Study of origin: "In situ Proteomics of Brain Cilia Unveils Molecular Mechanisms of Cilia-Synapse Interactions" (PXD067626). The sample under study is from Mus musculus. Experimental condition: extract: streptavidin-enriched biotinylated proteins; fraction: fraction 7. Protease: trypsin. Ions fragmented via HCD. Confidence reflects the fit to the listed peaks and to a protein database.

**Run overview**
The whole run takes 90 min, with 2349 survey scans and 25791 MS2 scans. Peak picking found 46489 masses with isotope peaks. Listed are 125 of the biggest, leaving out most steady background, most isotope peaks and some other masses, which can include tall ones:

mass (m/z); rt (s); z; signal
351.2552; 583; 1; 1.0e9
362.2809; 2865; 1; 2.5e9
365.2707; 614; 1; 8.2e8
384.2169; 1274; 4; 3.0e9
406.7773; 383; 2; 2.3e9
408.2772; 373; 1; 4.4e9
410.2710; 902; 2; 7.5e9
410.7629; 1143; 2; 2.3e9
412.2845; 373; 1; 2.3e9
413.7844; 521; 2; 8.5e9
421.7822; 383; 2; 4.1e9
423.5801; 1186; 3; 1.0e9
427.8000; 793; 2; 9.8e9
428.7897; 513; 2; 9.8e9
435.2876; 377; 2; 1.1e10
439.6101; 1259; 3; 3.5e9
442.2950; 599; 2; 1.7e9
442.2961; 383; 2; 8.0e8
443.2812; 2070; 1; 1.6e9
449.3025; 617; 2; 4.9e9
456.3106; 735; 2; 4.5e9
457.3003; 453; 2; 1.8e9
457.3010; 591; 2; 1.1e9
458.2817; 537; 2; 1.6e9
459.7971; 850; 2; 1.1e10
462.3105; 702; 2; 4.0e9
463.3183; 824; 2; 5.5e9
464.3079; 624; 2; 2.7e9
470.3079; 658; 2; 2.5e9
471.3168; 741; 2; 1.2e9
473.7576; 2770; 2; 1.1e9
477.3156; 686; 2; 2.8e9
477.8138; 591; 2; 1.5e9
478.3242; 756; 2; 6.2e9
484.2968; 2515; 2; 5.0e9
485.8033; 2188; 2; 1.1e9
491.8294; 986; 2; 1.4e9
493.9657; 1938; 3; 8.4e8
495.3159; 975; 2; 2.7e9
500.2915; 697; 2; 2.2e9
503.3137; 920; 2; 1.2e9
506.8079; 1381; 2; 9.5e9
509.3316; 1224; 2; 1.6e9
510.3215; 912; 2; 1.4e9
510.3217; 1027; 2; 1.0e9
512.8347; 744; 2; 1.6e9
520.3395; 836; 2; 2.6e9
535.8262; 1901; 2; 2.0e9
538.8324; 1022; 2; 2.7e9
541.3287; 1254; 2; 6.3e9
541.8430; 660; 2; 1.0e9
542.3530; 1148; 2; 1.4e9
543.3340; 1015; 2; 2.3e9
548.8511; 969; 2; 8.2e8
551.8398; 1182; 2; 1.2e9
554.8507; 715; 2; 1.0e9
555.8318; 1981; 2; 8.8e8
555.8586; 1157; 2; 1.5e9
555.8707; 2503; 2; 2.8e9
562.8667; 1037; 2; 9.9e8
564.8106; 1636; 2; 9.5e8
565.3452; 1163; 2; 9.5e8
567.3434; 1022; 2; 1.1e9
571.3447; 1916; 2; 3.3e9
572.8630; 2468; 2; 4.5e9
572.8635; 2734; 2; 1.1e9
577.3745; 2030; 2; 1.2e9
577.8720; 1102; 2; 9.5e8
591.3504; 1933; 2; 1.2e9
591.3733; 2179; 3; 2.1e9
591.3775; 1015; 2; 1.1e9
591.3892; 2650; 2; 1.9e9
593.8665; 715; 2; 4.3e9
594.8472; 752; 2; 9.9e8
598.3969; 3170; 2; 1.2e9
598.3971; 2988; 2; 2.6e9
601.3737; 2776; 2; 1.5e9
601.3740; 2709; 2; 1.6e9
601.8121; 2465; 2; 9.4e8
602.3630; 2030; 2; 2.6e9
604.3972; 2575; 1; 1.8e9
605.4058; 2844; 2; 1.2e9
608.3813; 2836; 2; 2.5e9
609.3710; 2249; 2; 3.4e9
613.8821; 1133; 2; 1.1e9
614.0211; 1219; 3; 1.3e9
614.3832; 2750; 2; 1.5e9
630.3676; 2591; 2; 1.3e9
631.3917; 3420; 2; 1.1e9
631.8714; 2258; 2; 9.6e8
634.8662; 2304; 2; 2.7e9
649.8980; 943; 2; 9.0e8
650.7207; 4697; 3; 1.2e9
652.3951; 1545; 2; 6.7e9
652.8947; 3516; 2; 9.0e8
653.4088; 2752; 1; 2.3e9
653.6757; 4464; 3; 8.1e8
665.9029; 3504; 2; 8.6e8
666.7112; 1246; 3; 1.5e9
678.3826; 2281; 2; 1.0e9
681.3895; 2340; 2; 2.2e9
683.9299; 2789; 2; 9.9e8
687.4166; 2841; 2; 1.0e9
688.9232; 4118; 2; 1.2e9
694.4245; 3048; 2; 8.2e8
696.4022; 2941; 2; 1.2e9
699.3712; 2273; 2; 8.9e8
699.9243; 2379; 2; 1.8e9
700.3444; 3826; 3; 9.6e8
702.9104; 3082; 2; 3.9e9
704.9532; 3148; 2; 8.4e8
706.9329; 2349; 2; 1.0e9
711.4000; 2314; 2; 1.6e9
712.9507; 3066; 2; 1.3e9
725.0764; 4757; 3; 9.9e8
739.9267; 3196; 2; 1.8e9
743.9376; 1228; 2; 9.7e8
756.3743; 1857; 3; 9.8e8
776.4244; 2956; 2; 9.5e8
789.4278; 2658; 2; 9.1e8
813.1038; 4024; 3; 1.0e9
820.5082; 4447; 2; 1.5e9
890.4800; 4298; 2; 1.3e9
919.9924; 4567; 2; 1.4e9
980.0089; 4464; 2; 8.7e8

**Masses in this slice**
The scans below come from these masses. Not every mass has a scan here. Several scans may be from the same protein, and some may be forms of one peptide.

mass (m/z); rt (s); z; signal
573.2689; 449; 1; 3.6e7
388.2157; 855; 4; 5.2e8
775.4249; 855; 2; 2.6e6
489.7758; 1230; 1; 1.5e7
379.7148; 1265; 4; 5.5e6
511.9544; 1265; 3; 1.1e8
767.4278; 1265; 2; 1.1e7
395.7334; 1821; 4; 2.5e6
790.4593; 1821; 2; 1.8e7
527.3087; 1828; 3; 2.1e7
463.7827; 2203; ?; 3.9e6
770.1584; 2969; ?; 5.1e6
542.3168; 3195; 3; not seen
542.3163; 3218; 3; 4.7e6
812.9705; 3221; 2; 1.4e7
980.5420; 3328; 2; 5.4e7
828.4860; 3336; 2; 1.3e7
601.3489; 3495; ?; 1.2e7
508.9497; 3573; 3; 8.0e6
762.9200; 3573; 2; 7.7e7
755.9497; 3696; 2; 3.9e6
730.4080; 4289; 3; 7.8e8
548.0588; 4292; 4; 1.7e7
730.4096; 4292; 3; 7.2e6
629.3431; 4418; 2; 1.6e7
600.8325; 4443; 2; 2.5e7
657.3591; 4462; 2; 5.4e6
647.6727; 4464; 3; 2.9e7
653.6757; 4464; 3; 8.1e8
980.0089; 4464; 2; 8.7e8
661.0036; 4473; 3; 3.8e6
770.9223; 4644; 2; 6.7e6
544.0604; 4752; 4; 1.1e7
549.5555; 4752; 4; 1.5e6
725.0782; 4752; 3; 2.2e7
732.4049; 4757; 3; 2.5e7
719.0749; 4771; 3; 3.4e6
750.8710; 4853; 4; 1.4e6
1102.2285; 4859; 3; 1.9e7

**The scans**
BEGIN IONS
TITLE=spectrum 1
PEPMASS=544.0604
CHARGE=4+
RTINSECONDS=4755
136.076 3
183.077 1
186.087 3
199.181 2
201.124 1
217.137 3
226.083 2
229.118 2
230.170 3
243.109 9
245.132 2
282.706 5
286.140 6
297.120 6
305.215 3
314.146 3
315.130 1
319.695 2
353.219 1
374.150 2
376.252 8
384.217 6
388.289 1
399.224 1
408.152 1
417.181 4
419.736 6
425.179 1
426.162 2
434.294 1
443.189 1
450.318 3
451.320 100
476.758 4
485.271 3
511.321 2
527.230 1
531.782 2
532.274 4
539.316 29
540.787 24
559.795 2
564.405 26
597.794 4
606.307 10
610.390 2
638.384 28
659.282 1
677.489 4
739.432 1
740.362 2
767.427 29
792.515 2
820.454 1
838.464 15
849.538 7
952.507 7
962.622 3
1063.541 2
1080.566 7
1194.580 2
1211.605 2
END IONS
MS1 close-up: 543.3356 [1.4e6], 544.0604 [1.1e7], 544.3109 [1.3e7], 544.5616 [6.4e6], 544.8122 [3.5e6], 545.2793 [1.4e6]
Peak labels:
- 451.320: y1
- 564.405: y2
- 282.706: y2 2+
- 677.489: y3
- 792.515: y4
- 849.538: y5
- 962.622: y6
- 376.252: b1
- 539.316: b2
- 638.384: b3
- 767.427: b4
- 838.464: b5
- 952.507: b6
- 1080.566: b7
- 1211.605: b8
- 434.294: y1-NH3
- 820.454: b5-H2O
- 1063.541: b7-NH3
- 1194.580: b8-NH3
- 511.321: a2
- 610.390: a3
- 739.432: a4
- 186.087: internal AN
- 201.124: internal VE-CO
- 217.137: internal ML-CO
- 229.118: internal VE
- 243.109: internal NQ
- 245.132: internal ML
- 286.140: internal LGD
- 297.120: internal EAN-H2O
- 314.146: internal ANQ
- 315.130: internal EAN
- 374.150: internal NQM
- 399.224: internal LGDL
- 417.181: internal MLGD
- 443.189: internal EANQ
- 136.076: imm. Y
- 305.215: whole tag
Proposed peptide: [TMTpro]-AYVEANQMLGDLIK[TMTpro] 99%

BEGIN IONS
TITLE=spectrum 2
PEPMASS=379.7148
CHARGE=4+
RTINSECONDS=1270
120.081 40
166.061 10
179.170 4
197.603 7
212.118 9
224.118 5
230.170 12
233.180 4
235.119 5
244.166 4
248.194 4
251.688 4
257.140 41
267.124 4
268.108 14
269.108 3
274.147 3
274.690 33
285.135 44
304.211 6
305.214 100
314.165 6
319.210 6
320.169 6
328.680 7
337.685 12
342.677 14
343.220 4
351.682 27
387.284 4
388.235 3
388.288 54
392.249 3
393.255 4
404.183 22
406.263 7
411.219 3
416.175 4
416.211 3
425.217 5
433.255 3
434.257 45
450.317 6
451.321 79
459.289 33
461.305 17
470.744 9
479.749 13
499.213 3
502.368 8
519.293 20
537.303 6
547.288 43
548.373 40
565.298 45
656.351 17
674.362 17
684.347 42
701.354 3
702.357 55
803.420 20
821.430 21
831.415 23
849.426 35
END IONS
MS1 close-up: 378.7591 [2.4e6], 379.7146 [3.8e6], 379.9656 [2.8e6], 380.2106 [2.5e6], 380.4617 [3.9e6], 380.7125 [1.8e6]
Peak labels: no ion series assigned
Proposed peptide: unidentified

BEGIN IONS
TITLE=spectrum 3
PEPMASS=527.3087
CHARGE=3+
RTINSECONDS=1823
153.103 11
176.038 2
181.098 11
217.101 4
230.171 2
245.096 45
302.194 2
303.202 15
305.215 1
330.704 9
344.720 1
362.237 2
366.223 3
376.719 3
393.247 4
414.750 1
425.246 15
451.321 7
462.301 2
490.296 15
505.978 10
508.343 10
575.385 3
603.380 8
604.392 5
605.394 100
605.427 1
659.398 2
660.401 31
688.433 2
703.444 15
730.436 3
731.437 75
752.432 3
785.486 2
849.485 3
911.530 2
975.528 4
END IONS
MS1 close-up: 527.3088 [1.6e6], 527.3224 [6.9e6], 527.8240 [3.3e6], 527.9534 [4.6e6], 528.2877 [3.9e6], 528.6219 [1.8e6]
Peak labels:
- 451.321: y1
- 508.343: y2
- 605.394: y3
- 303.202: y3 2+
- 752.432: y4
- 376.719: y4 2+
- 849.485: y5
- 425.246: y5 2+
- 362.237: b1
- 490.296: b2
- 603.380: b3
- 660.401: b4
- 731.437: b5
- 975.528: b7
- 688.433: y4-CH4SO
- 344.720: y4-CH4SO 2+
- 785.486: y5-CH4SO
- 393.247: y5-CH4SO 2+
- 911.530: b7-CH4SO
- 462.301: a2
- 575.385: a3
- 703.444: a5
- 505.978: p-CH4SO 3+
- 217.101: internal PM[Oxidation]-CO
- 245.096: internal PM[Oxidation]
- 305.215: whole tag
Proposed peptide: [TMTpro]-GQIGAPM[Oxidation]PGK[TMTpro] 99%

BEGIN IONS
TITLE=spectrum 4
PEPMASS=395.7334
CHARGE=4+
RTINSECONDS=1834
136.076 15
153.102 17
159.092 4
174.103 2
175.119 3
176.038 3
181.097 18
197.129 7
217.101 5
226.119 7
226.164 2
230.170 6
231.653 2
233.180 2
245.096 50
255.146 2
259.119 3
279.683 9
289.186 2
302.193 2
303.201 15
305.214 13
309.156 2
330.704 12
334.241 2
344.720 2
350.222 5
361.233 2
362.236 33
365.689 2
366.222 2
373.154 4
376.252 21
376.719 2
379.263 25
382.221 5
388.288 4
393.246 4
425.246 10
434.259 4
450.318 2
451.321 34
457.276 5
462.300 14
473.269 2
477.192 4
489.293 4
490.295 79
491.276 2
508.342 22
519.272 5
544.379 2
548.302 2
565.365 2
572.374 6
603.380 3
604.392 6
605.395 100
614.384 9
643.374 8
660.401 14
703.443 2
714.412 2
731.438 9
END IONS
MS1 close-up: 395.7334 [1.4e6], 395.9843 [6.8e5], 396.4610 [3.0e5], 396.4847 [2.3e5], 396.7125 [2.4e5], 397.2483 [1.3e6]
Same neutral mass as scan 3, at another charge and at about the same time. The peaks in common include scan 3's b4, b5, y1, y2, y3, y3 2+, y4 2+ and y5 2+.
Peak labels:
- 451.321: y1
- 226.164: y1 2+
- 508.342: y2
- 605.395: y3
- 303.201: y3 2+
- 376.719: y4 2+
- 425.246: y5 2+
- 362.236: b1
- 490.295: b2
- 603.380: b3
- 660.401: b4
- 731.438: b5
- 344.720: y4-CH4SO 2+
- 393.246: y5-CH4SO 2+
- 473.269: b2-NH3
- 643.374: b4-NH3
- 714.412: b5-NH3
- 334.241: a1
- 462.300: a2
- 703.443: a5
- 217.101: internal PM[Oxidation]-CO
- 226.119: internal GAP
- 245.096: internal PM[Oxidation]
- 373.154: internal GAPM[Oxidation]
- 305.214: whole tag
Proposed peptide: [TMTpro]-GQIGAPM[Oxidation]PGK[TMTpro] 99%

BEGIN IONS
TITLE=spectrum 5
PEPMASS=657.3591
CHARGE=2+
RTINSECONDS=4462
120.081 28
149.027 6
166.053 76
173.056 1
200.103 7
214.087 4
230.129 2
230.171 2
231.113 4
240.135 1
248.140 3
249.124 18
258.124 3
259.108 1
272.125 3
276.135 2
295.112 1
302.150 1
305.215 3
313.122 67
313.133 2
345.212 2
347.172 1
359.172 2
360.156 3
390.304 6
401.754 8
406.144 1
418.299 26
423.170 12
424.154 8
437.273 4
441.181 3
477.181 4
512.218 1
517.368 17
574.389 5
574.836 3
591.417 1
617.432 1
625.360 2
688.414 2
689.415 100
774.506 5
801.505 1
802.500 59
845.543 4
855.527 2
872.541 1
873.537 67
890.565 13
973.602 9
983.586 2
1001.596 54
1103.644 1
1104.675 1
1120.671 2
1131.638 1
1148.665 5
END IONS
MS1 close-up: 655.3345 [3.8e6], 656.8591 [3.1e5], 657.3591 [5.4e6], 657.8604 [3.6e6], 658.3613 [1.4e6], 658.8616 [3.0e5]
Peak labels:
- 166.053: y1
- 313.122: y2
- 441.181: y3
- 512.218: y4
- 418.299: b1
- 517.368: b2
- 574.389: b3
- 689.415: b4
- 802.500: b5
- 873.537: b6
- 1001.596: b7
- 1148.665: b8
- 249.124: y2-CH4SO
- 295.112: y2-H2O
- 423.170: y3-H2O
- 424.154: y3-NH3
- 855.527: b6-H2O
- 983.586: b7-H2O
- 1131.638: b8-NH3
- 390.304: a1
- 774.506: a5
- 845.543: a6
- 973.602: a7
- 1120.671: a8
- 625.360: p-CH4SO 2+
- 173.056: internal GD
- 200.103: internal AQ
- 248.140: internal QF-CO
- 272.125: internal VGD
- 276.135: internal QF
- 347.172: internal AQF
- 120.081: imm. F
- 305.215: whole tag
Proposed peptide: [TMTpro]-IVGDLAQFM[Oxidation] 99%

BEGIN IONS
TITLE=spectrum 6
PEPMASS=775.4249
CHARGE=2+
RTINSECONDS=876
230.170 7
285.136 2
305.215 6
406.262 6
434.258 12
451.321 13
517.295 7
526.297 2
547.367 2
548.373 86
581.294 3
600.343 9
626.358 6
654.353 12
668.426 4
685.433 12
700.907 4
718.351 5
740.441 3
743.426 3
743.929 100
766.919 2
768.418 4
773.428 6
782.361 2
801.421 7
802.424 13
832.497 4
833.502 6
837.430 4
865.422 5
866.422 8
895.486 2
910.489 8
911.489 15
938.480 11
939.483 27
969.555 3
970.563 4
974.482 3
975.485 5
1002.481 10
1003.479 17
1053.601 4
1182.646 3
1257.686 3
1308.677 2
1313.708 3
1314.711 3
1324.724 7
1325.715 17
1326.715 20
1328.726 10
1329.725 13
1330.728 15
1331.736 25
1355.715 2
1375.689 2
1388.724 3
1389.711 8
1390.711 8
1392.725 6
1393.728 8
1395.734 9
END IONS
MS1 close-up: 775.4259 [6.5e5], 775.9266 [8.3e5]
Peak labels:
- 451.321: y1
- 548.373: y2
- 685.433: y3
- 832.497: y4
- 969.555: y5
- 434.258: b1
- 581.294: b2
- 718.351: b3
- 865.422: b4
- 1002.481: b5
- 517.295: b2-CH4SO
- 654.353: b3-CH4SO
- 801.421: b4-CH4SO
- 938.480: b5-CH4SO
- 406.262: a1
- 837.430: a4
- 974.482: a5
- 743.426: p-CH4SO 2+
- 766.919: p-NH3 2+
- 305.215: whole tag
Proposed peptide: [TMTpro]-EM[Oxidation]HFHPK[TMTpro] 99%

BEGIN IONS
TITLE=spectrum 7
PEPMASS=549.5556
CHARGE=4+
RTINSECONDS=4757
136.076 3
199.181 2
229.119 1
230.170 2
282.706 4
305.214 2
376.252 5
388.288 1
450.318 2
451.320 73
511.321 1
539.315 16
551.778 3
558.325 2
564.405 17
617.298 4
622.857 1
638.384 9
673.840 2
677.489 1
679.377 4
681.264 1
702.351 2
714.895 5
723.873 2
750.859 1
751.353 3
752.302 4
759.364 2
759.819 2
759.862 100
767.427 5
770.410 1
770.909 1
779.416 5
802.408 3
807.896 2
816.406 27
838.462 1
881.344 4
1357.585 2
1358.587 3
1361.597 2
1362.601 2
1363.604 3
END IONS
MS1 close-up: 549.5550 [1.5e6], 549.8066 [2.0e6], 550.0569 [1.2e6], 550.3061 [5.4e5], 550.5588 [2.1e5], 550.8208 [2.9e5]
Against scan 1, the neutral mass is about 21.98 Da heavier. The peaks in common include scan 1's b2, b3, b4, b5, y1, y2, y2 2+ and y3.
Peak labels:
- 451.320: y1
- 564.405: y2
- 282.706: y2 2+
- 677.489: y3
- 558.325: y7 2+
- 679.377: y9 2+
- 714.895: y10 2+
- 779.416: y11 2+
- 376.252: b1
- 539.315: b2
- 638.384: b3
- 767.427: b4
- 838.462: b5
- 770.410: y11-H2O 2+
- 770.909: y11-NH3 2+
- 511.321: a2
- 229.119: internal VE
- 136.076: imm. Y
- 305.214: whole tag
Proposed peptide: [TMTpro]-AYVEANQMLGDLIK[TMTpro] and a sodium ion in place of a proton (+21.982 Da), position not fixed by the fragments 90%

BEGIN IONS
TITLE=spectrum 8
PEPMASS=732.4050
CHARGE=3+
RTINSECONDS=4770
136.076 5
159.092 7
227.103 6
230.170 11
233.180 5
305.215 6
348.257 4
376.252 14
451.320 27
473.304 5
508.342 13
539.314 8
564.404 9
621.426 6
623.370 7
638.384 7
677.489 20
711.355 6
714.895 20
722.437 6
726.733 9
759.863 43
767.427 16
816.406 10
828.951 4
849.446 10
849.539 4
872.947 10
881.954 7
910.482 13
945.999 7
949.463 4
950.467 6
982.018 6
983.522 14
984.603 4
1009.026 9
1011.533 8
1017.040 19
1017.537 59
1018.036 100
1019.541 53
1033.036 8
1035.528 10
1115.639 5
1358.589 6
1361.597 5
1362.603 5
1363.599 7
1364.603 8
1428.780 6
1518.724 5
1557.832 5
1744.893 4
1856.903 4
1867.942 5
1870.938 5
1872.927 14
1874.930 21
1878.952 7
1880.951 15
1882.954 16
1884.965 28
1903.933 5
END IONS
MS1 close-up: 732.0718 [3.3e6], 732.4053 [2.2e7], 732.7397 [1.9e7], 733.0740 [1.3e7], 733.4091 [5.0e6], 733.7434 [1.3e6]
Same neutral mass as scan 7, in a different charge state and at about the same time. Shared peaks include scan 7's b1, b2, b3, b4, y1, y2, y3 and y10 2+.
Peak labels:
- 451.320: y1
- 564.404: y2
- 677.489: y3
- 984.603: y6
- 1115.639: y7
- 1428.780: y10
- 714.895: y10 2+
- 1557.832: y11
- 828.951: y12 2+
- 910.482: y13 2+
- 376.252: b1
- 539.314: b2
- 638.384: b3
- 767.427: b4
- 1518.724: b11
- 1744.893: b13
- 348.257: a1
- 726.733: p-NH3 3+
- 136.076: imm. Y
- 305.215: whole tag
Proposed peptide: [TMTpro]-AYVEANQMLGDLIK[TMTpro] and a sodium ion in place of a proton (+21.982 Da), position not fixed by the fragments 90%

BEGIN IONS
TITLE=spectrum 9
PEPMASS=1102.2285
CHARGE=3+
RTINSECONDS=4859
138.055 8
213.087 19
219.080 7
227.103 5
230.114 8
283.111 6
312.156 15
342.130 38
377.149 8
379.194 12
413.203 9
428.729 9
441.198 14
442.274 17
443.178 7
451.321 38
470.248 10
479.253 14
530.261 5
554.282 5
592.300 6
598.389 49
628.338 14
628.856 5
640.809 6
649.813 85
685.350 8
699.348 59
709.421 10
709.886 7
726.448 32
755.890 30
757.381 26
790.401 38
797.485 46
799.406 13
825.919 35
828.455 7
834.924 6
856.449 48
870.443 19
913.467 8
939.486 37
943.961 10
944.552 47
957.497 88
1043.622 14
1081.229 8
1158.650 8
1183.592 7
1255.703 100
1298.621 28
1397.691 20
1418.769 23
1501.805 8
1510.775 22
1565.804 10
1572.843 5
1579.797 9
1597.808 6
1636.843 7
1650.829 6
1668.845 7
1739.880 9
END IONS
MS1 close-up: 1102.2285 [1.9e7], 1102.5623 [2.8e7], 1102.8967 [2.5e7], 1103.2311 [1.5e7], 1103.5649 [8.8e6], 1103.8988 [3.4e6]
Peak labels:
- 451.321: y1
- 598.389: y2
- 726.448: y3
- 797.485: y4
- 944.552: y5
- 1043.622: y6
- 1158.650: y7
- 1255.703: y8
- 1418.769: y9
- 709.886: y9 2+
- 1565.804: y10
- 1636.843: y11
- 442.274: b1
- 628.338: b3
- 757.381: b4
- 379.194: b4 2+
- 856.449: b5
- 428.729: b5 2+
- 957.497: b6
- 479.253: b6 2+
- 1183.592: b8
- 592.300: b8 2+
- 1298.621: b9
- 649.813: b9 2+
- 1397.691: b10
- 699.348: b10 2+
- 1510.775: b11
- 755.890: b11 2+
- 1597.808: b12
- 799.406: b12 2+
- 1668.845: b13
- 834.924: b13 2+
- 1739.880: b14
- 870.443: b14 2+
- 943.961: b15 2+
- 709.421: y3-NH3
- 1501.805: y10-CH4SO
- 1572.843: y11-CH4SO
- 939.486: b6-H2O
- 470.248: b6-H2O 2+
- 640.809: b9-H2O 2+
- 1579.797: b12-H2O
- 790.401: b12-H2O 2+
- 1650.829: b13-H2O
- 825.919: b13-H2O 2+
- 828.455: a5
- 213.087: internal PD
- 219.080: internal AM[Oxidation]
- 227.103: internal PE
- 230.114: internal SAA
- 312.156: internal PDV
- 342.130: internal PED
- 377.149: internal SAAM[Oxidation]
- 441.198: internal PEDV
- 443.178: internal TPED
- 530.261: internal PDVFA
- 554.282: internal PEDVL
Proposed peptide: [TMTpro]-HGEEVTPEDVLSAAM[Oxidation]YPDVFAQFK[TMTpro] 99%

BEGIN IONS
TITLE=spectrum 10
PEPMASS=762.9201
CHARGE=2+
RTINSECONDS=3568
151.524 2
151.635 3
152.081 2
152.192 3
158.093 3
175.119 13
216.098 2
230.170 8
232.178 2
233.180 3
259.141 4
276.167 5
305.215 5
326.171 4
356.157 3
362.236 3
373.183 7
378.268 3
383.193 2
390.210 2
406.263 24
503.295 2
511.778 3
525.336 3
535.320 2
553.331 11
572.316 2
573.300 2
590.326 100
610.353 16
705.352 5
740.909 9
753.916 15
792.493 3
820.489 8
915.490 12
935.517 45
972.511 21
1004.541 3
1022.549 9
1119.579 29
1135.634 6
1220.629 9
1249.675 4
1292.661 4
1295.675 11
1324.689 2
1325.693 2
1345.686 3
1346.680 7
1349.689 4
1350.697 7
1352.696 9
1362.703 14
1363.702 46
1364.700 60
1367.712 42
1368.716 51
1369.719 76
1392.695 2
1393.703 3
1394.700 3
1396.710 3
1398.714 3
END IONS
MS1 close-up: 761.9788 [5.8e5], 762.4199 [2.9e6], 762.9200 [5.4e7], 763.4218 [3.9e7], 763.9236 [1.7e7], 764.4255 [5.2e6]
Peak labels:
- 175.119: y1
- 276.167: y2
- 390.210: y3
- 503.295: y4
- 590.326: y5
- 705.352: y6
- 915.490: y8
- 972.511: y9
- 1119.579: y10
- 406.263: b1
- 553.331: b2
- 610.353: b3
- 820.489: b5
- 935.517: b6
- 1022.549: b7
- 1135.634: b8
- 1249.675: b9
- 158.093: y1-NH3
- 259.141: y2-NH3
- 373.183: y3-NH3
- 572.316: y5-H2O
- 573.300: y5-NH3
- 535.320: b2-H2O
- 1004.541: b7-H2O
- 378.268: a1
- 525.336: a2
- 792.493: a5
- 753.916: p-H2O 2+
- 216.098: internal NT
- 326.171: internal PLD
- 383.193: internal GPLD
- 305.215: whole tag
Proposed peptide: [TMTpro]-TFGPLDSLNTR 99%

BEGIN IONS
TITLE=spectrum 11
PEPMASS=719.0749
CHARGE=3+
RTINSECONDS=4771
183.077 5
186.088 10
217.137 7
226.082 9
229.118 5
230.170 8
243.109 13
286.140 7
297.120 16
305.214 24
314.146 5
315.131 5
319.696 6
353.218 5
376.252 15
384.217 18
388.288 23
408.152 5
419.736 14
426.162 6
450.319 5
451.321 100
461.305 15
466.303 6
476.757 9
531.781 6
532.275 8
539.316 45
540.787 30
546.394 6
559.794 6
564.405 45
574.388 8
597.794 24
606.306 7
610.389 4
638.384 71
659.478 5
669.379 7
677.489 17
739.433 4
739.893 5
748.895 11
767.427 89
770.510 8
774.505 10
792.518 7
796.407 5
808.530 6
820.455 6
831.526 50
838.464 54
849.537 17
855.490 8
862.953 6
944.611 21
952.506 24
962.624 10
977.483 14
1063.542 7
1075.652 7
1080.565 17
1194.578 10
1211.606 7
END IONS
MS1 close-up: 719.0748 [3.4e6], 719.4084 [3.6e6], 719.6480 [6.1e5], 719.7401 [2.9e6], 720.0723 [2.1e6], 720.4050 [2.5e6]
Peak labels: no ion series assigned
Proposed peptide: unidentified

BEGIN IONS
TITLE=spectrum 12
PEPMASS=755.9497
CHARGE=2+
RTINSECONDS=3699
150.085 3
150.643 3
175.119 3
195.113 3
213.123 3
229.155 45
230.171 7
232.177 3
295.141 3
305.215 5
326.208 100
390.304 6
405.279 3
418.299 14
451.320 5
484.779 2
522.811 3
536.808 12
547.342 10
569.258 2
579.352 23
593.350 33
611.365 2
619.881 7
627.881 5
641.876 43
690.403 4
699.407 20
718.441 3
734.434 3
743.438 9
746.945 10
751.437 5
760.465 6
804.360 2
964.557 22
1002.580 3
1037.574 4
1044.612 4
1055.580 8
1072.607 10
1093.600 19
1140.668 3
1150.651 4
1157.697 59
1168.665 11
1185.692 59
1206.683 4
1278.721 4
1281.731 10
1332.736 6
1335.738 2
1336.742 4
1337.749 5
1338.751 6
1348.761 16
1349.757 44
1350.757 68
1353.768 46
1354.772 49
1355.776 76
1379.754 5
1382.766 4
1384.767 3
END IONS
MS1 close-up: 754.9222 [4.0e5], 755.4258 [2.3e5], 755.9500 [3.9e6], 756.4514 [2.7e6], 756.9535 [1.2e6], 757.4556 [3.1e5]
Peak labels:
- 229.155: y2
- 326.208: y3
- 751.437: y8
- 964.557: y10
- 1093.600: y11
- 418.299: b1
- 547.342: b2
- 760.465: b4
- 1072.607: b8
- 536.808: b8 2+
- 1185.692: b9
- 593.350: b9 2+
- 641.876: b10 2+
- 690.403: b11 2+
- 579.352: y6-H2O
- 743.438: b4-NH3
- 484.779: b7-NH3 2+
- 1055.580: b8-NH3
- 1168.665: b9-NH3
- 390.304: a1
- 1044.612: a8
- 1157.697: a9
- 746.945: p-H2O 2+
- 195.113: internal PP
- 305.215: whole tag
Proposed peptide: [TMTpro]-IEGRPGASLPPL 99%

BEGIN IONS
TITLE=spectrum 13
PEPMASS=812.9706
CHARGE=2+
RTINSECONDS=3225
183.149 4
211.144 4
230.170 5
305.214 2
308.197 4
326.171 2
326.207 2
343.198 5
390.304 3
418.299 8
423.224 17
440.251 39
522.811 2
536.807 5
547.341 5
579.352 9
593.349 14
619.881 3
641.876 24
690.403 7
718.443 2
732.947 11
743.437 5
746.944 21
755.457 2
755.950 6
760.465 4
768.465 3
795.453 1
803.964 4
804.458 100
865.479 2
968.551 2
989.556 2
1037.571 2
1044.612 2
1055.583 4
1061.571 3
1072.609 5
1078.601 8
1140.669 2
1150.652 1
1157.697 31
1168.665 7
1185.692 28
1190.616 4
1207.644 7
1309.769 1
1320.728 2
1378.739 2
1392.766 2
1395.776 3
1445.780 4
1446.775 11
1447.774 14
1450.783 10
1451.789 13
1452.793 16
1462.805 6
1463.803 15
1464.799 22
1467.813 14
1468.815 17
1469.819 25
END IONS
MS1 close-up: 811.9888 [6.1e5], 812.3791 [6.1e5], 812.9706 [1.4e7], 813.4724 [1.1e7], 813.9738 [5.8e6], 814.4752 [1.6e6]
Compared with scan 12, this peptide measures about 114.04 Da heavier. Recurring here: scan 12's b2, b4, b8, b8 2+, b9, b9 2+, b10 2+ and b11 2+. Moved by the same mass: scan 12's y2 to 343.198 (y3 here), y3 to 440.251 (y4 here), y8 to 865.479 (y9 here), y10 to 1078.601 (y11 here), y11 to 1207.644 (y12 here).
Peak labels:
- 343.198: y3
- 440.251: y4
- 865.479: y9
- 1078.601: y11
- 1207.644: y12
- 418.299: b1
- 547.341: b2
- 760.465: b4
- 1072.609: b8
- 536.807: b8 2+
- 1185.692: b9
- 593.349: b9 2+
- 641.876: b10 2+
- 690.403: b11 2+
- 746.944: b12 2+
- 326.171: y3-NH3
- 423.224: y4-NH3
- 1061.571: y11-NH3
- 1190.616: y12-NH3
- 743.437: b4-NH3
- 968.551: b7-NH3
- 1055.583: b8-NH3
- 1168.665: b9-NH3
- 390.304: a1
- 1044.612: a8
- 1157.697: a9
- 803.964: p-H2O 2+
- 804.458: p-NH3 2+
- 183.149: internal LP-CO
- 211.144: internal LP
- 308.197: internal LPP
- 305.214: whole tag
Proposed peptide: [TMTpro]-IEGRPGASLPPLN 99%

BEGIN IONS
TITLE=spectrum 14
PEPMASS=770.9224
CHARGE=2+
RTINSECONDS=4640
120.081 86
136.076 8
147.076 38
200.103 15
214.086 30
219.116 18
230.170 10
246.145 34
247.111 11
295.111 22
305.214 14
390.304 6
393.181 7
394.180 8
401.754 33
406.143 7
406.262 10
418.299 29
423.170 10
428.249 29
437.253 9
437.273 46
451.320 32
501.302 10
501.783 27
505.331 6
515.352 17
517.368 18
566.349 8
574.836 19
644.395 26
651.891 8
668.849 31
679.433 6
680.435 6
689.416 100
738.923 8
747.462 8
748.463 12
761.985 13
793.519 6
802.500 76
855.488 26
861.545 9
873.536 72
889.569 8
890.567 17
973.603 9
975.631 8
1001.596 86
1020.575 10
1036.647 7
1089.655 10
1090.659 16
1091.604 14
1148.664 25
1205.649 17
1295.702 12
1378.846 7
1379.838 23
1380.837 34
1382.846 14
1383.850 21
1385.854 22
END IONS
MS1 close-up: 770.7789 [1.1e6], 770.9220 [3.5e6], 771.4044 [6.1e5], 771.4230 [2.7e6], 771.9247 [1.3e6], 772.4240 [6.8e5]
Compared with scan 5, the neutral mass is about 227.13 Da heavier. Recurring here: that scan's b1, b2, b4, b5, b6, b7 and b8. Moved by the same mass: scan 5's y1 to 393.181 (y3 here).
Peak labels:
- 147.076: y1
- 246.145: y2
- 393.181: y3
- 418.299: b1
- 517.368: b2
- 689.416: b4
- 802.500: b5
- 873.536: b6
- 1001.596: b7
- 1148.664: b8
- 1295.702: b9
- 390.304: a1
- 973.603: a7
- 738.923: p-CH4SO 2+
- 200.103: internal AQ
- 219.116: internal M[Oxidation]V-CO
- 247.111: internal M[Oxidation]V
- 295.111: internal FM[Oxidation]
- 394.180: internal FM[Oxidation]V
- 423.170: internal QFM[Oxidation]
- 120.081: imm. F
- 305.214: whole tag
Proposed peptide: [TMTpro]-IVGDLAQFM[Oxidation]VQ 99%

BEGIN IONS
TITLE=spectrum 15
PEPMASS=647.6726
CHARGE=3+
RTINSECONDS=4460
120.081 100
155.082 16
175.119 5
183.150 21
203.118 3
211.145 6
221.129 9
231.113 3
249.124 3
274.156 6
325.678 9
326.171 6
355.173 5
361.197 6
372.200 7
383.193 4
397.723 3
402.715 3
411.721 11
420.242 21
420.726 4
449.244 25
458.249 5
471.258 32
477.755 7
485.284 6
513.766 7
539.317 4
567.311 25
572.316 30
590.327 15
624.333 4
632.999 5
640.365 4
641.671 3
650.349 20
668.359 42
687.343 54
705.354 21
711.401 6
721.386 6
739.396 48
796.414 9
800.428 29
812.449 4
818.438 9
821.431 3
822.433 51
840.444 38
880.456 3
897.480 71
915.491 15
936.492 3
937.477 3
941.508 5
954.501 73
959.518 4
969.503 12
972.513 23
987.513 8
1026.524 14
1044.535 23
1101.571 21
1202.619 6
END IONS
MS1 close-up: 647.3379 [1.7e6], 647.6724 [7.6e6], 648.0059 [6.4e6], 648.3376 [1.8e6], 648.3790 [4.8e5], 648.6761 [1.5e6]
Peak labels:
- 175.119: y1
- 372.200: y3
- 485.284: y4
- 572.316: y5
- 687.343: y6
- 800.428: y7
- 897.480: y8
- 449.244: y8 2+
- 954.501: y9
- 477.755: y9 2+
- 1101.571: y10
- 1202.619: y11
- 420.242: b1
- 567.311: b2
- 668.359: b3
- 739.396: b4
- 840.444: b5
- 987.513: b6
- 1044.535: b7
- 355.173: y3-NH3
- 880.456: y8-NH3
- 936.492: y9-H2O
- 937.477: y9-NH3
- 650.349: b3-H2O
- 721.386: b4-H2O
- 822.433: b5-H2O
- 969.503: b6-H2O
- 1026.524: b7-H2O
- 539.317: a2
- 640.365: a3
- 711.401: a4
- 812.449: a5
- 959.518: a6
- 641.671: p-H2O 3+
- 155.082: internal GP
- 183.150: internal PL-CO
- 211.145: internal PL
- 221.129: internal FT-CO
- 231.113: internal FT-H2O
- 249.124: internal FT
- 326.171: internal PLD
- 383.193: internal GPLD
- 120.081: imm. F
Proposed peptide: [TMTpro]-DFTATFGPLDSLNT[Dehydrated]R 90%

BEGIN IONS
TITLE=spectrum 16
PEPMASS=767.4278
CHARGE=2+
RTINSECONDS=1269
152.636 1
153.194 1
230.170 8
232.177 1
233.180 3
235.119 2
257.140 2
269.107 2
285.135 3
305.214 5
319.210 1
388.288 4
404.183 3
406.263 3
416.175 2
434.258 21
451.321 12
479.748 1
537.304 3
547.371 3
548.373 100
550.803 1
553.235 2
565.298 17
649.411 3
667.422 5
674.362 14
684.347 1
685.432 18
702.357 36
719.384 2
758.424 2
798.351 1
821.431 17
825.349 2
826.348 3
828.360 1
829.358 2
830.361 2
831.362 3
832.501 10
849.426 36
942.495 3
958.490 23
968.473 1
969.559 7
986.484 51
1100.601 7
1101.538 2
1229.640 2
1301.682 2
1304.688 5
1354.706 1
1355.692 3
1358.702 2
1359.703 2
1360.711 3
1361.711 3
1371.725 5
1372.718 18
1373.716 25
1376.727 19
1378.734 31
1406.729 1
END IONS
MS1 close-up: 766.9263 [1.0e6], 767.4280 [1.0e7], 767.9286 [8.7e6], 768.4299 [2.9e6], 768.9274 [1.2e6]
Relative to scan 6, this peptide measures about 15.99 Da lighter. Shared peaks include scan 6's b1, y1, y2, y3, y4 and y5. Shifted by that mass: that scan's b2 to 565.298, b3 to 702.357, b4 to 849.426, b5 to 986.484.
Peak labels:
- 451.321: y1
- 548.373: y2
- 685.432: y3
- 832.501: y4
- 969.559: y5
- 1100.601: y6
- 550.803: y6 2+
- 434.258: b1
- 565.298: b2
- 702.357: b3
- 849.426: b4
- 986.484: b5
- 667.422: y3-H2O
- 684.347: b3-H2O
- 968.473: b5-H2O
- 406.263: a1
- 537.304: a2
- 674.362: a3
- 821.431: a4
- 958.490: a5
- 758.424: p-H2O 2+
- 235.119: internal HP
- 257.140: internal HF-CO
- 269.107: internal MH
- 285.135: internal HF
- 416.175: internal MHF
- 553.235: internal MHFH
- 305.214: whole tag
Proposed peptide: [TMTpro]-EMHFHPK[TMTpro] 99%

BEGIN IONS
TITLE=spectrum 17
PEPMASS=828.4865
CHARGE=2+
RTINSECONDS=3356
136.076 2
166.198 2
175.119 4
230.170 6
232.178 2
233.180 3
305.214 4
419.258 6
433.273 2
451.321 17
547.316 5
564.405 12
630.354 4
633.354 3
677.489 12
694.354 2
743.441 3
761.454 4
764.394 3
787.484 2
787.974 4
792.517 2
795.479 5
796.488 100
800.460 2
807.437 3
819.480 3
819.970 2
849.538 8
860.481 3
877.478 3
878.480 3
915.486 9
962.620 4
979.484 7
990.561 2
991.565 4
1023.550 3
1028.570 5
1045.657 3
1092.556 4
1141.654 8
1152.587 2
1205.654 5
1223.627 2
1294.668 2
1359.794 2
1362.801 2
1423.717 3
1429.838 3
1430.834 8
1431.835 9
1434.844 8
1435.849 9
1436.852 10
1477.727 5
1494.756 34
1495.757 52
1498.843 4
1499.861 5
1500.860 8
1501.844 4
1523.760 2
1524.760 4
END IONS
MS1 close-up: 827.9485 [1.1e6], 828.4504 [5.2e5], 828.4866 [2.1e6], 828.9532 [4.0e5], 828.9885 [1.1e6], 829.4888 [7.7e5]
Relative to scan 1, the neutral mass is about 517.25 Da lighter. Shared peaks include that scan's y1, y2, y3, y4, y5 and y6. Moved by the same mass: that scan's b8 to 694.354 (b3 here).
Peak labels:
- 451.321: y1
- 564.405: y2
- 677.489: y3
- 792.517: y4
- 849.538: y5
- 962.620: y6
- 419.258: b1
- 547.316: b2
- 694.354: b3
- 807.437: b4
- 979.484: b6
- 1205.654: b8
- 1045.657: y7-CH4SO
- 630.354: b3-CH4SO
- 743.441: b4-CH4SO
- 800.460: b5-CH4SO
- 915.486: b6-CH4SO
- 1028.570: b7-CH4SO
- 1141.654: b8-CH4SO
- 796.488: p-CH4SO 2+
- 819.480: p-H2O 2+
- 819.970: p-NH3 2+
- 305.214: whole tag
Proposed peptide: [TMTpro]-NQM[Oxidation]LGDLIK[TMTpro] 99%

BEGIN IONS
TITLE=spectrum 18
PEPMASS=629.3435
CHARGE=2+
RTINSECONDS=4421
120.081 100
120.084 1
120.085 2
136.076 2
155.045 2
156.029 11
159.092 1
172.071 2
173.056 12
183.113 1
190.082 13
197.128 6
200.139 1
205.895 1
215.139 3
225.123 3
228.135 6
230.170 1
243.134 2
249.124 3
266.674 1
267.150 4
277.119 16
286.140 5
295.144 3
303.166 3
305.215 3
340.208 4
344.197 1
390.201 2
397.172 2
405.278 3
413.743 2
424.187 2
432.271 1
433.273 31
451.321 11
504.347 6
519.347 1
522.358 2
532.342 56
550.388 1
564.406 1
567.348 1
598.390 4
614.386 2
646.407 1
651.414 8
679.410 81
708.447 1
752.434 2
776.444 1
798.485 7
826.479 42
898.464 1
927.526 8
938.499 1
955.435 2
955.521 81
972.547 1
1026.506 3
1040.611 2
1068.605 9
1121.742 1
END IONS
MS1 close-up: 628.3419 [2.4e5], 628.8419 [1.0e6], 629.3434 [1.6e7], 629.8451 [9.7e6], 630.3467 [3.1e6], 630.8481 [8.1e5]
Peak labels:
- 190.082: y2
- 303.166: y3
- 433.273: b1
- 532.342: b2
- 679.410: b3
- 826.479: b4
- 955.521: b5
- 1068.605: b6
- 172.071: y2-H2O
- 173.056: y2-NH3
- 286.140: y3-NH3
- 938.499: b5-NH3
- 405.278: a1
- 504.347: a2
- 651.414: a3
- 798.485: a4
- 927.526: a5
- 1040.611: a6
- 200.139: internal LN-CO
- 215.139: internal EL-CO
- 225.123: internal EL-H2O
- 228.135: internal LN
- 243.134: internal EL
- 249.124: internal FE-CO
- 267.150: internal FF-CO
- 277.119: internal FE
- 295.144: internal FF
- 390.201: internal FEL
- 424.187: internal FFE
- 120.081: imm. F
- 305.215: whole tag
Proposed peptide: [TMTpro]-QVFFELNG 99%

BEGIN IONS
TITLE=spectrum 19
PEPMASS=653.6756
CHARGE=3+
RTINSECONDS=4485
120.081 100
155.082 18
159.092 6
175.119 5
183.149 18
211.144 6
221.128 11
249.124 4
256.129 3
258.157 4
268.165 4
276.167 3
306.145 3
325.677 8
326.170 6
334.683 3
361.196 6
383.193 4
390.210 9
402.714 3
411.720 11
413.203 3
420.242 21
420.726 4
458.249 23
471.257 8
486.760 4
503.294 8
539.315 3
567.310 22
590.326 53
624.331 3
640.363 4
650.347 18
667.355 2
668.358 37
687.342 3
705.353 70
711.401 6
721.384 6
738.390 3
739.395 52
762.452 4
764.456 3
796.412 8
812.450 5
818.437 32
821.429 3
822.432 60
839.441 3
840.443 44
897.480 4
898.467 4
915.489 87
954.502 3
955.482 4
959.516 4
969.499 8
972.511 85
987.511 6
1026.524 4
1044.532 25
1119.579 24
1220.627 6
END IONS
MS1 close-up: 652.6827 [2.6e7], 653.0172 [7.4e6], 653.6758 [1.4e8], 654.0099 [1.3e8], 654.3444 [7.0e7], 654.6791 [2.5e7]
Against scan 15, this peptide measures about 18.01 Da heavier. The peaks in common include scan 15's b1, b2, b3, b4, b5, b6, b7 and y1. Shifted by that mass: that scan's y3 to 390.210, y4 to 503.294, y5 to 590.326, y6 to 705.353, y7 to 818.437.
Peak labels:
- 175.119: y1
- 276.167: y2
- 390.210: y3
- 503.294: y4
- 590.326: y5
- 705.353: y6
- 818.437: y7
- 915.489: y8
- 458.249: y8 2+
- 972.511: y9
- 486.760: y9 2+
- 1119.579: y10
- 1220.627: y11
- 420.242: b1
- 567.310: b2
- 668.358: b3
- 739.395: b4
- 840.443: b5
- 987.511: b6
- 1044.532: b7
- 258.157: y2-H2O
- 687.342: y6-H2O
- 897.480: y8-H2O
- 898.467: y8-NH3
- 954.502: y9-H2O
- 955.482: y9-NH3
- 650.347: b3-H2O
- 721.384: b4-H2O
- 822.432: b5-H2O
- 969.499: b6-H2O
- 1026.524: b7-H2O
- 539.315: a2
- 640.363: a3
- 711.401: a4
- 812.450: a5
- 959.516: a6
- 155.082: internal GP
- 183.149: internal PL-CO
- 211.144: internal PL
- 221.128: internal FT-CO
- 249.124: internal FT
- 268.165: internal GPL
- 306.145: internal TFG
- 326.170: internal PLD
- 383.193: internal GPLD
- 413.203: internal PLDS
- 120.081: imm. F
Proposed peptide: [TMTpro]-DFTATFGPLDSLNTR 99%

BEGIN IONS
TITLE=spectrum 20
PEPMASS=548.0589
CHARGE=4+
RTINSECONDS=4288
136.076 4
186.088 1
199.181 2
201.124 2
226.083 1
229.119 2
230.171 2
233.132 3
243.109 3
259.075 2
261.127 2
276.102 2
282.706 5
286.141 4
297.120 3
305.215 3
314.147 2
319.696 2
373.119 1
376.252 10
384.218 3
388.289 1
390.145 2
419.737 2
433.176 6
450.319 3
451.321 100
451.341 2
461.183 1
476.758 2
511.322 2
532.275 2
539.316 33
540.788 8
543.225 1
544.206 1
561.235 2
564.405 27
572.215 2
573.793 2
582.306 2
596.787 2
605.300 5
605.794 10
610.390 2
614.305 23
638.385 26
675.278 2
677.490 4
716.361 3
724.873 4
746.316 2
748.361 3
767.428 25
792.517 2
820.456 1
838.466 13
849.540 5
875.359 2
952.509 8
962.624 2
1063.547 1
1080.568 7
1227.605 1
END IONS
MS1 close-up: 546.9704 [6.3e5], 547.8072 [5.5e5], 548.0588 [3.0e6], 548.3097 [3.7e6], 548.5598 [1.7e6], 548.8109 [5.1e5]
Relative to scan 1, this peptide measures about 15.99 Da heavier. Shared peaks include scan 1's b7, y1, y2, y2 2+, y3, y4, y5 and y6. Moved by the same mass: scan 1's b8 to 1227.605.
Peak labels:
- 451.321: y1
- 564.405: y2
- 282.706: y2 2+
- 677.490: y3
- 792.517: y4
- 849.540: y5
- 962.624: y6
- 376.252: b1
- 539.316: b2
- 638.385: b3
- 767.428: b4
- 838.466: b5
- 952.509: b6
- 1080.568: b7
- 1227.605: b8
- 820.456: b5-H2O
- 1063.547: b7-NH3
- 511.322: a2
- 610.390: a3
- 186.088: internal AN
- 201.124: internal VE-CO
- 229.119: internal VE
- 233.132: internal M[Oxidation]L-CO
- 243.109: internal NQ
- 261.127: internal M[Oxidation]L
- 276.102: internal QM[Oxidation]
- 286.141: internal LGD
- 314.147: internal ANQ
- 390.145: internal NQM[Oxidation]
- 433.176: internal M[Oxidation]LGD
- 461.183: internal ANQM[Oxidation]
- 136.076: imm. Y
- 305.215: whole tag
Proposed peptide: [TMTpro]-AYVEANQM[Oxidation]LGDLIK[TMTpro] 99%

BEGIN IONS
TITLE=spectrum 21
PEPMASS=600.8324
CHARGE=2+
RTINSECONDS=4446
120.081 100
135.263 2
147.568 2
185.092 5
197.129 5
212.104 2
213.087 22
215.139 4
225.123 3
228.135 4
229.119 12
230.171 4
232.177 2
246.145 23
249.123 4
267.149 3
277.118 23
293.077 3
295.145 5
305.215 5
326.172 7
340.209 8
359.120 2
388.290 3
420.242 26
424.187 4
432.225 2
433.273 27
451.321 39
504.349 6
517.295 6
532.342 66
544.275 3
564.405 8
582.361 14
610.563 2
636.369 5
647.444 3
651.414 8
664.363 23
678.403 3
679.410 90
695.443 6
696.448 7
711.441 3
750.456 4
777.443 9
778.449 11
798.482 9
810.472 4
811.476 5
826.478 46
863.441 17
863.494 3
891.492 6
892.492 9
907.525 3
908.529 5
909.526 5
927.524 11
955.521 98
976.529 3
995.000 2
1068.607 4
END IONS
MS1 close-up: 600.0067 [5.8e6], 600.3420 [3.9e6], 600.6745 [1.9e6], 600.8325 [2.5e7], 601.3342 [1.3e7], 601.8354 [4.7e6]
Compared with scan 18, the neutral mass is about 57.02 Da lighter. Recurring here: scan 18's b1, b2, b3, b4, b5 and b6. Moved by the same mass: that scan's y3 to 246.145 (y2 here).
Peak labels:
- 246.145: y2
- 433.273: b1
- 532.342: b2
- 679.410: b3
- 826.478: b4
- 955.521: b5
- 1068.607: b6
- 228.135: y2-H2O
- 229.119: y2-NH3
- 504.349: a2
- 651.414: a3
- 798.482: a4
- 927.524: a5
- 249.123: internal FE-CO
- 267.149: internal FF-CO
- 277.118: internal FE
- 295.145: internal FF
- 424.187: internal FFE
- 120.081: imm. F
- 305.215: whole tag
Proposed peptide: [TMTpro]-QVFFELN 98%

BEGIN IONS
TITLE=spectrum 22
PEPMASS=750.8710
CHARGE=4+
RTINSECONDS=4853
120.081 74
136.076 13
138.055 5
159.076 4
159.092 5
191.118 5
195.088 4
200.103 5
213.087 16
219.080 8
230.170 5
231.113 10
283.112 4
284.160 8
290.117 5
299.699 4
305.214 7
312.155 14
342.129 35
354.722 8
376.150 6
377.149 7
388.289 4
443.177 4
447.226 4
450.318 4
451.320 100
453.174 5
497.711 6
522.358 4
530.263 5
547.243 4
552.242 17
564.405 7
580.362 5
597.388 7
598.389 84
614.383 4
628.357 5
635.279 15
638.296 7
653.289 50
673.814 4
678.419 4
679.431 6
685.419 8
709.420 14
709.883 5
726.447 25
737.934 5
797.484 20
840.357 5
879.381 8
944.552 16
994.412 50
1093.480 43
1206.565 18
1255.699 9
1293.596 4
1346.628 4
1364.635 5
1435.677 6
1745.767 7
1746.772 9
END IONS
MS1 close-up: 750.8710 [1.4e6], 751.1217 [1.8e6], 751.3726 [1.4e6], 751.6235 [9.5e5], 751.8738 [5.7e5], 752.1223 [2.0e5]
Compared with scan 9, this peptide measures about 304.21 Da lighter. The peaks in common include that scan's y1, y2, y3, y4, y5, y8 and y9 2+. Shifted by that mass: scan 9's b4 to 453.174, b5 to 552.242, b6 to 653.289, b8 to 879.381, b9 to 994.412.
Peak labels:
- 451.320: y1
- 598.389: y2
- 299.699: y2 2+
- 726.447: y3
- 797.484: y4
- 944.552: y5
- 1255.699: y8
- 628.357: y8 2+
- 709.883: y9 2+
- 195.088: b2
- 453.174: b4
- 552.242: b5
- 653.289: b6
- 879.381: b8
- 994.412: b9
- 497.711: b9 2+
- 1093.480: b10
- 547.243: b10 2+
- 1206.565: b11
- 1293.596: b12
- 1364.635: b13
- 1435.677: b14
- 1745.767: b16
- 709.420: y3-NH3
- 635.279: b6-H2O
- 638.296: b12-H2O 2+
- 1346.628: b13-H2O
- 673.814: b13-H2O 2+
- 159.076: internal SA
- 200.103: internal AQ
- 213.087: internal PD
- 219.080: internal AM[Oxidation]
- 290.117: internal AAM[Oxidation]
- 312.155: internal PDV
- 342.129: internal PED
- 376.150: internal YPD
- 377.149: internal SAAM[Oxidation]
- 443.177: internal TPED
- 530.263: internal PDVFA
- 120.081: imm. F
- 136.076: imm. Y
- 305.214: whole tag
- 1746.772: b16 13C
Proposed peptide: HGEEVTPEDVLSAAM[Oxidation]YPDVFAQFK[TMTpro] 99%

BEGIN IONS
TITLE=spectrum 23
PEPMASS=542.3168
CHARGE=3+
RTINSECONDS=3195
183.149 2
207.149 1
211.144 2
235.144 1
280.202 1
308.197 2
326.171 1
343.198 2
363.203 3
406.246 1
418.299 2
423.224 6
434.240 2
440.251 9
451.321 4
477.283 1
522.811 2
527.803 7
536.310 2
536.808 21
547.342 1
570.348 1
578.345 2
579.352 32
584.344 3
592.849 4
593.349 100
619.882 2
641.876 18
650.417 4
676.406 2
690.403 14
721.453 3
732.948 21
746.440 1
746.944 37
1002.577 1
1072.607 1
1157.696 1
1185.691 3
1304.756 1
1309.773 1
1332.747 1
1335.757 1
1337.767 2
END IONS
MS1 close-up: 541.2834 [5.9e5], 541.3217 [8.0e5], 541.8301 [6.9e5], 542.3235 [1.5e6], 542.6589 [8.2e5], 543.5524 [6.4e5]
The same neutral mass as scan 13, at another charge. Recurring here: scan 13's b8 2+, b9, b9 2+, b10 2+, b11 2+, b12 2+, y3 and y4.
Peak labels:
- 343.198: y3
- 440.251: y4
- 418.299: b1
- 547.342: b2
- 1072.607: b8
- 536.808: b8 2+
- 1185.691: b9
- 593.349: b9 2+
- 641.876: b10 2+
- 690.403: b11 2+
- 746.944: b12 2+
- 326.171: y3-NH3
- 423.224: y4-NH3
- 527.803: b8-H2O 2+
- 584.344: b9-H2O 2+
- 1157.696: a9
- 536.310: p-H2O 3+
- 183.149: internal LP-CO
- 211.144: internal LP
- 308.197: internal LPP
Proposed peptide: [TMTpro]-IEGRPGASLPPLN 99%

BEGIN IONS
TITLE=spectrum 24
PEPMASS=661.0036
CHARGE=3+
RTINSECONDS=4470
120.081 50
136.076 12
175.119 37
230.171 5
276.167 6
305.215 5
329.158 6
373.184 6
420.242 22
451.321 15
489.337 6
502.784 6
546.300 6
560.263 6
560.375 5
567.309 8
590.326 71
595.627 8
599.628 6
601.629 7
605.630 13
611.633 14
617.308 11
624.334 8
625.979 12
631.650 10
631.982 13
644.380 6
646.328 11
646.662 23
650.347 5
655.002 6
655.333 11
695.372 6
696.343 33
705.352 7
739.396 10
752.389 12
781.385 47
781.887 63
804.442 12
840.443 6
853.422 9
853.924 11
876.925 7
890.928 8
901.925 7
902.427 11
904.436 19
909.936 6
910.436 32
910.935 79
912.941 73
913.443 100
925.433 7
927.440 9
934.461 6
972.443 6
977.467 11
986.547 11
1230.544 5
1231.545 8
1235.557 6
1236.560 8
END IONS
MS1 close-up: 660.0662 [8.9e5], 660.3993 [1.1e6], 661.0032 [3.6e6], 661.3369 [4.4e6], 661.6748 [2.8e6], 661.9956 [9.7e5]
Compared with scan 19, this peptide measures about 21.98 Da heavier. Recurring here: that scan's b1, b2, b4, b5, y1, y2 and y5.
Peak labels:
- 175.119: y1
- 276.167: y2
- 590.326: y5
- 781.385: y14 2+
- 420.242: b1
- 567.309: b2
- 739.396: b4
- 840.443: b5
- 373.184: y3-NH3
- 977.467: y9-NH3
- 650.347: b3-H2O
- 655.002: p-H2O 3+
- 655.333: p-NH3 3+
- 120.081: imm. F
- 305.215: whole tag
- 781.887: y14 2+ 13C
Proposed peptide: [TMTpro]-DFTATFGPLDSLNTR plus a sodium ion in place of a proton (+21.982 Da), site not determined 90%

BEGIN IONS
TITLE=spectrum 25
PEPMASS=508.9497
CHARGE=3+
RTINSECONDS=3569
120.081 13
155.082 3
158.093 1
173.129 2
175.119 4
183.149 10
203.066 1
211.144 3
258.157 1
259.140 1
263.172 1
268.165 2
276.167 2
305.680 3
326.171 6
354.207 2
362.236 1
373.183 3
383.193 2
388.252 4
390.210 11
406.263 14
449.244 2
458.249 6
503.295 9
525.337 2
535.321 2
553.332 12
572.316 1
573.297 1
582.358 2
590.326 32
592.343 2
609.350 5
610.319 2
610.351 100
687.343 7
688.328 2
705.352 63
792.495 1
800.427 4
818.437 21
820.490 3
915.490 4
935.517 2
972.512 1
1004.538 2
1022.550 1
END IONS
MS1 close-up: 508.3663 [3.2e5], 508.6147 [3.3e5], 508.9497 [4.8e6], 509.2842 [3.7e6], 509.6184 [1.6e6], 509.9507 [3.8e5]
Same neutral mass as scan 10, in a different charge state and at about the same time. Recurring here: scan 10's y1, y2, y3, y4, y5, y6, y8 and y9.
Peak labels:
- 175.119: y1
- 276.167: y2
- 390.210: y3
- 503.295: y4
- 590.326: y5
- 705.352: y6
- 818.437: y7
- 915.490: y8
- 458.249: y8 2+
- 972.512: y9
- 406.263: b1
- 553.332: b2
- 610.351: b3
- 820.490: b5
- 935.517: b6
- 1022.550: b7
- 158.093: y1-NH3
- 258.157: y2-H2O
- 259.140: y2-NH3
- 373.183: y3-NH3
- 572.316: y5-H2O
- 573.297: y5-NH3
- 687.343: y6-H2O
- 688.328: y6-NH3
- 800.427: y7-H2O
- 449.244: y8-H2O 2+
- 535.321: b2-H2O
- 592.343: b3-H2O
- 1004.538: b7-H2O
- 525.337: a2
- 582.358: a3
- 792.495: a5
- 155.082: internal GP
- 183.149: internal PL-CO
- 203.066: internal DS
- 211.144: internal PL
- 268.165: internal GPL
- 326.171: internal PLD
- 383.193: internal GPLD
- 120.081: imm. F
Proposed peptide: [TMTpro]-TFGPLDSLNTR 99%

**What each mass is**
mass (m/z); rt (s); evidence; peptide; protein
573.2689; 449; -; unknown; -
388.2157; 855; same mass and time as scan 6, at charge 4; [TMTpro]-EM[Oxidation]HFHPK[TMTpro]; Pc
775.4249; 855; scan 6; [TMTpro]-EM[Oxidation]HFHPK[TMTpro]; Pc
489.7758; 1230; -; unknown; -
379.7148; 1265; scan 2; unknown; -
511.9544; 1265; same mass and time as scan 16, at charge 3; [TMTpro]-EMHFHPK[TMTpro]; Pc
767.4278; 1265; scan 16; [TMTpro]-EMHFHPK[TMTpro]; Pc
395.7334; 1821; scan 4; [TMTpro]-GQIGAPM[Oxidation]PGK[TMTpro]; Pc
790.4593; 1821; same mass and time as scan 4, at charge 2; [TMTpro]-GQIGAPM[Oxidation]PGK[TMTpro]; Pc
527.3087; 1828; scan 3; [TMTpro]-GQIGAPM[Oxidation]PGK[TMTpro]; Pc
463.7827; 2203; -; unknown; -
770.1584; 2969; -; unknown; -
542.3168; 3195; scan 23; [TMTpro]-IEGRPGASLPPLN; Pc
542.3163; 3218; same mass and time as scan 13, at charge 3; [TMTpro]-IEGRPGASLPPLN; Pc
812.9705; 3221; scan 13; [TMTpro]-IEGRPGASLPPLN; Pc
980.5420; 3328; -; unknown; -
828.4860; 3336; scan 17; [TMTpro]-NQM[Oxidation]LGDLIK[TMTpro]; Pc
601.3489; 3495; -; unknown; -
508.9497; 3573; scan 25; [TMTpro]-TFGPLDSLNTR; Pc
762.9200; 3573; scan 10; [TMTpro]-TFGPLDSLNTR; Pc
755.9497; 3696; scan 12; [TMTpro]-IEGRPGASLPPL; Pc
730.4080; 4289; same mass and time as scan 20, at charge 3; [TMTpro]-AYVEANQM[Oxidation]LGDLIK[TMTpro]; Pc
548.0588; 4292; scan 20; [TMTpro]-AYVEANQM[Oxidation]LGDLIK[TMTpro]; Pc
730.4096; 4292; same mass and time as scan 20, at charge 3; [TMTpro]-AYVEANQM[Oxidation]LGDLIK[TMTpro]; Pc
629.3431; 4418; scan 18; [TMTpro]-QVFFELNG; Pc
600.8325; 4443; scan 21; [TMTpro]-QVFFELN; Pc
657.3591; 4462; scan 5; [TMTpro]-IVGDLAQFM[Oxidation]; Pc
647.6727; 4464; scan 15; [TMTpro]-DFTATFGPLDSLNT[Dehydrated]R; Pc
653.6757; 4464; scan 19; [TMTpro]-DFTATFGPLDSLNTR; Pc
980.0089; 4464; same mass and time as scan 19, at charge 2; [TMTpro]-DFTATFGPLDSLNTR; Pc
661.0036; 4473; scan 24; [TMTpro]-DFTATFGPLDSLNTR + a sodium ion in place of a proton (+21.982 Da) (site open); Pc
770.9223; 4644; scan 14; [TMTpro]-IVGDLAQFM[Oxidation]VQ; Pc
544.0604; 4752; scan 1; [TMTpro]-AYVEANQMLGDLIK[TMTpro]; Pc
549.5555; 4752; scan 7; [TMTpro]-AYVEANQMLGDLIK[TMTpro], carrying a sodium ion in place of a proton (+21.982 Da) at an undetermined site; Pc
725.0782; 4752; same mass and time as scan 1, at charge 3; [TMTpro]-AYVEANQMLGDLIK[TMTpro]; Pc
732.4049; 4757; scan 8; [TMTpro]-AYVEANQMLGDLIK[TMTpro], carrying a sodium ion in place of a proton (+21.982 Da) at an undetermined site; Pc
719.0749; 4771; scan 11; unknown; -
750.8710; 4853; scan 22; HGEEVTPEDVLSAAM[Oxidation]YPDVFAQFK[TMTpro]; Pc
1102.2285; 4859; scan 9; [TMTpro]-HGEEVTPEDVLSAAM[Oxidation]YPDVFAQFK[TMTpro]; Pc

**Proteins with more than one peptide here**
- Scans 1, 3, 4, 5, 6, 7, 8, 9, 10, 12, 13, 14, 15, 16, 17, 18, 19, 20, 21, 22, 23, 24 and 25: 13 peptides of Pyruvate carboxylase, mitochondrial (Pc, Q05920). These scans cover residues 893-906, 913-923, 974-986, 998-1036, 1075-1082, 1097-1103 and 1110-1119 of its 1178 residues.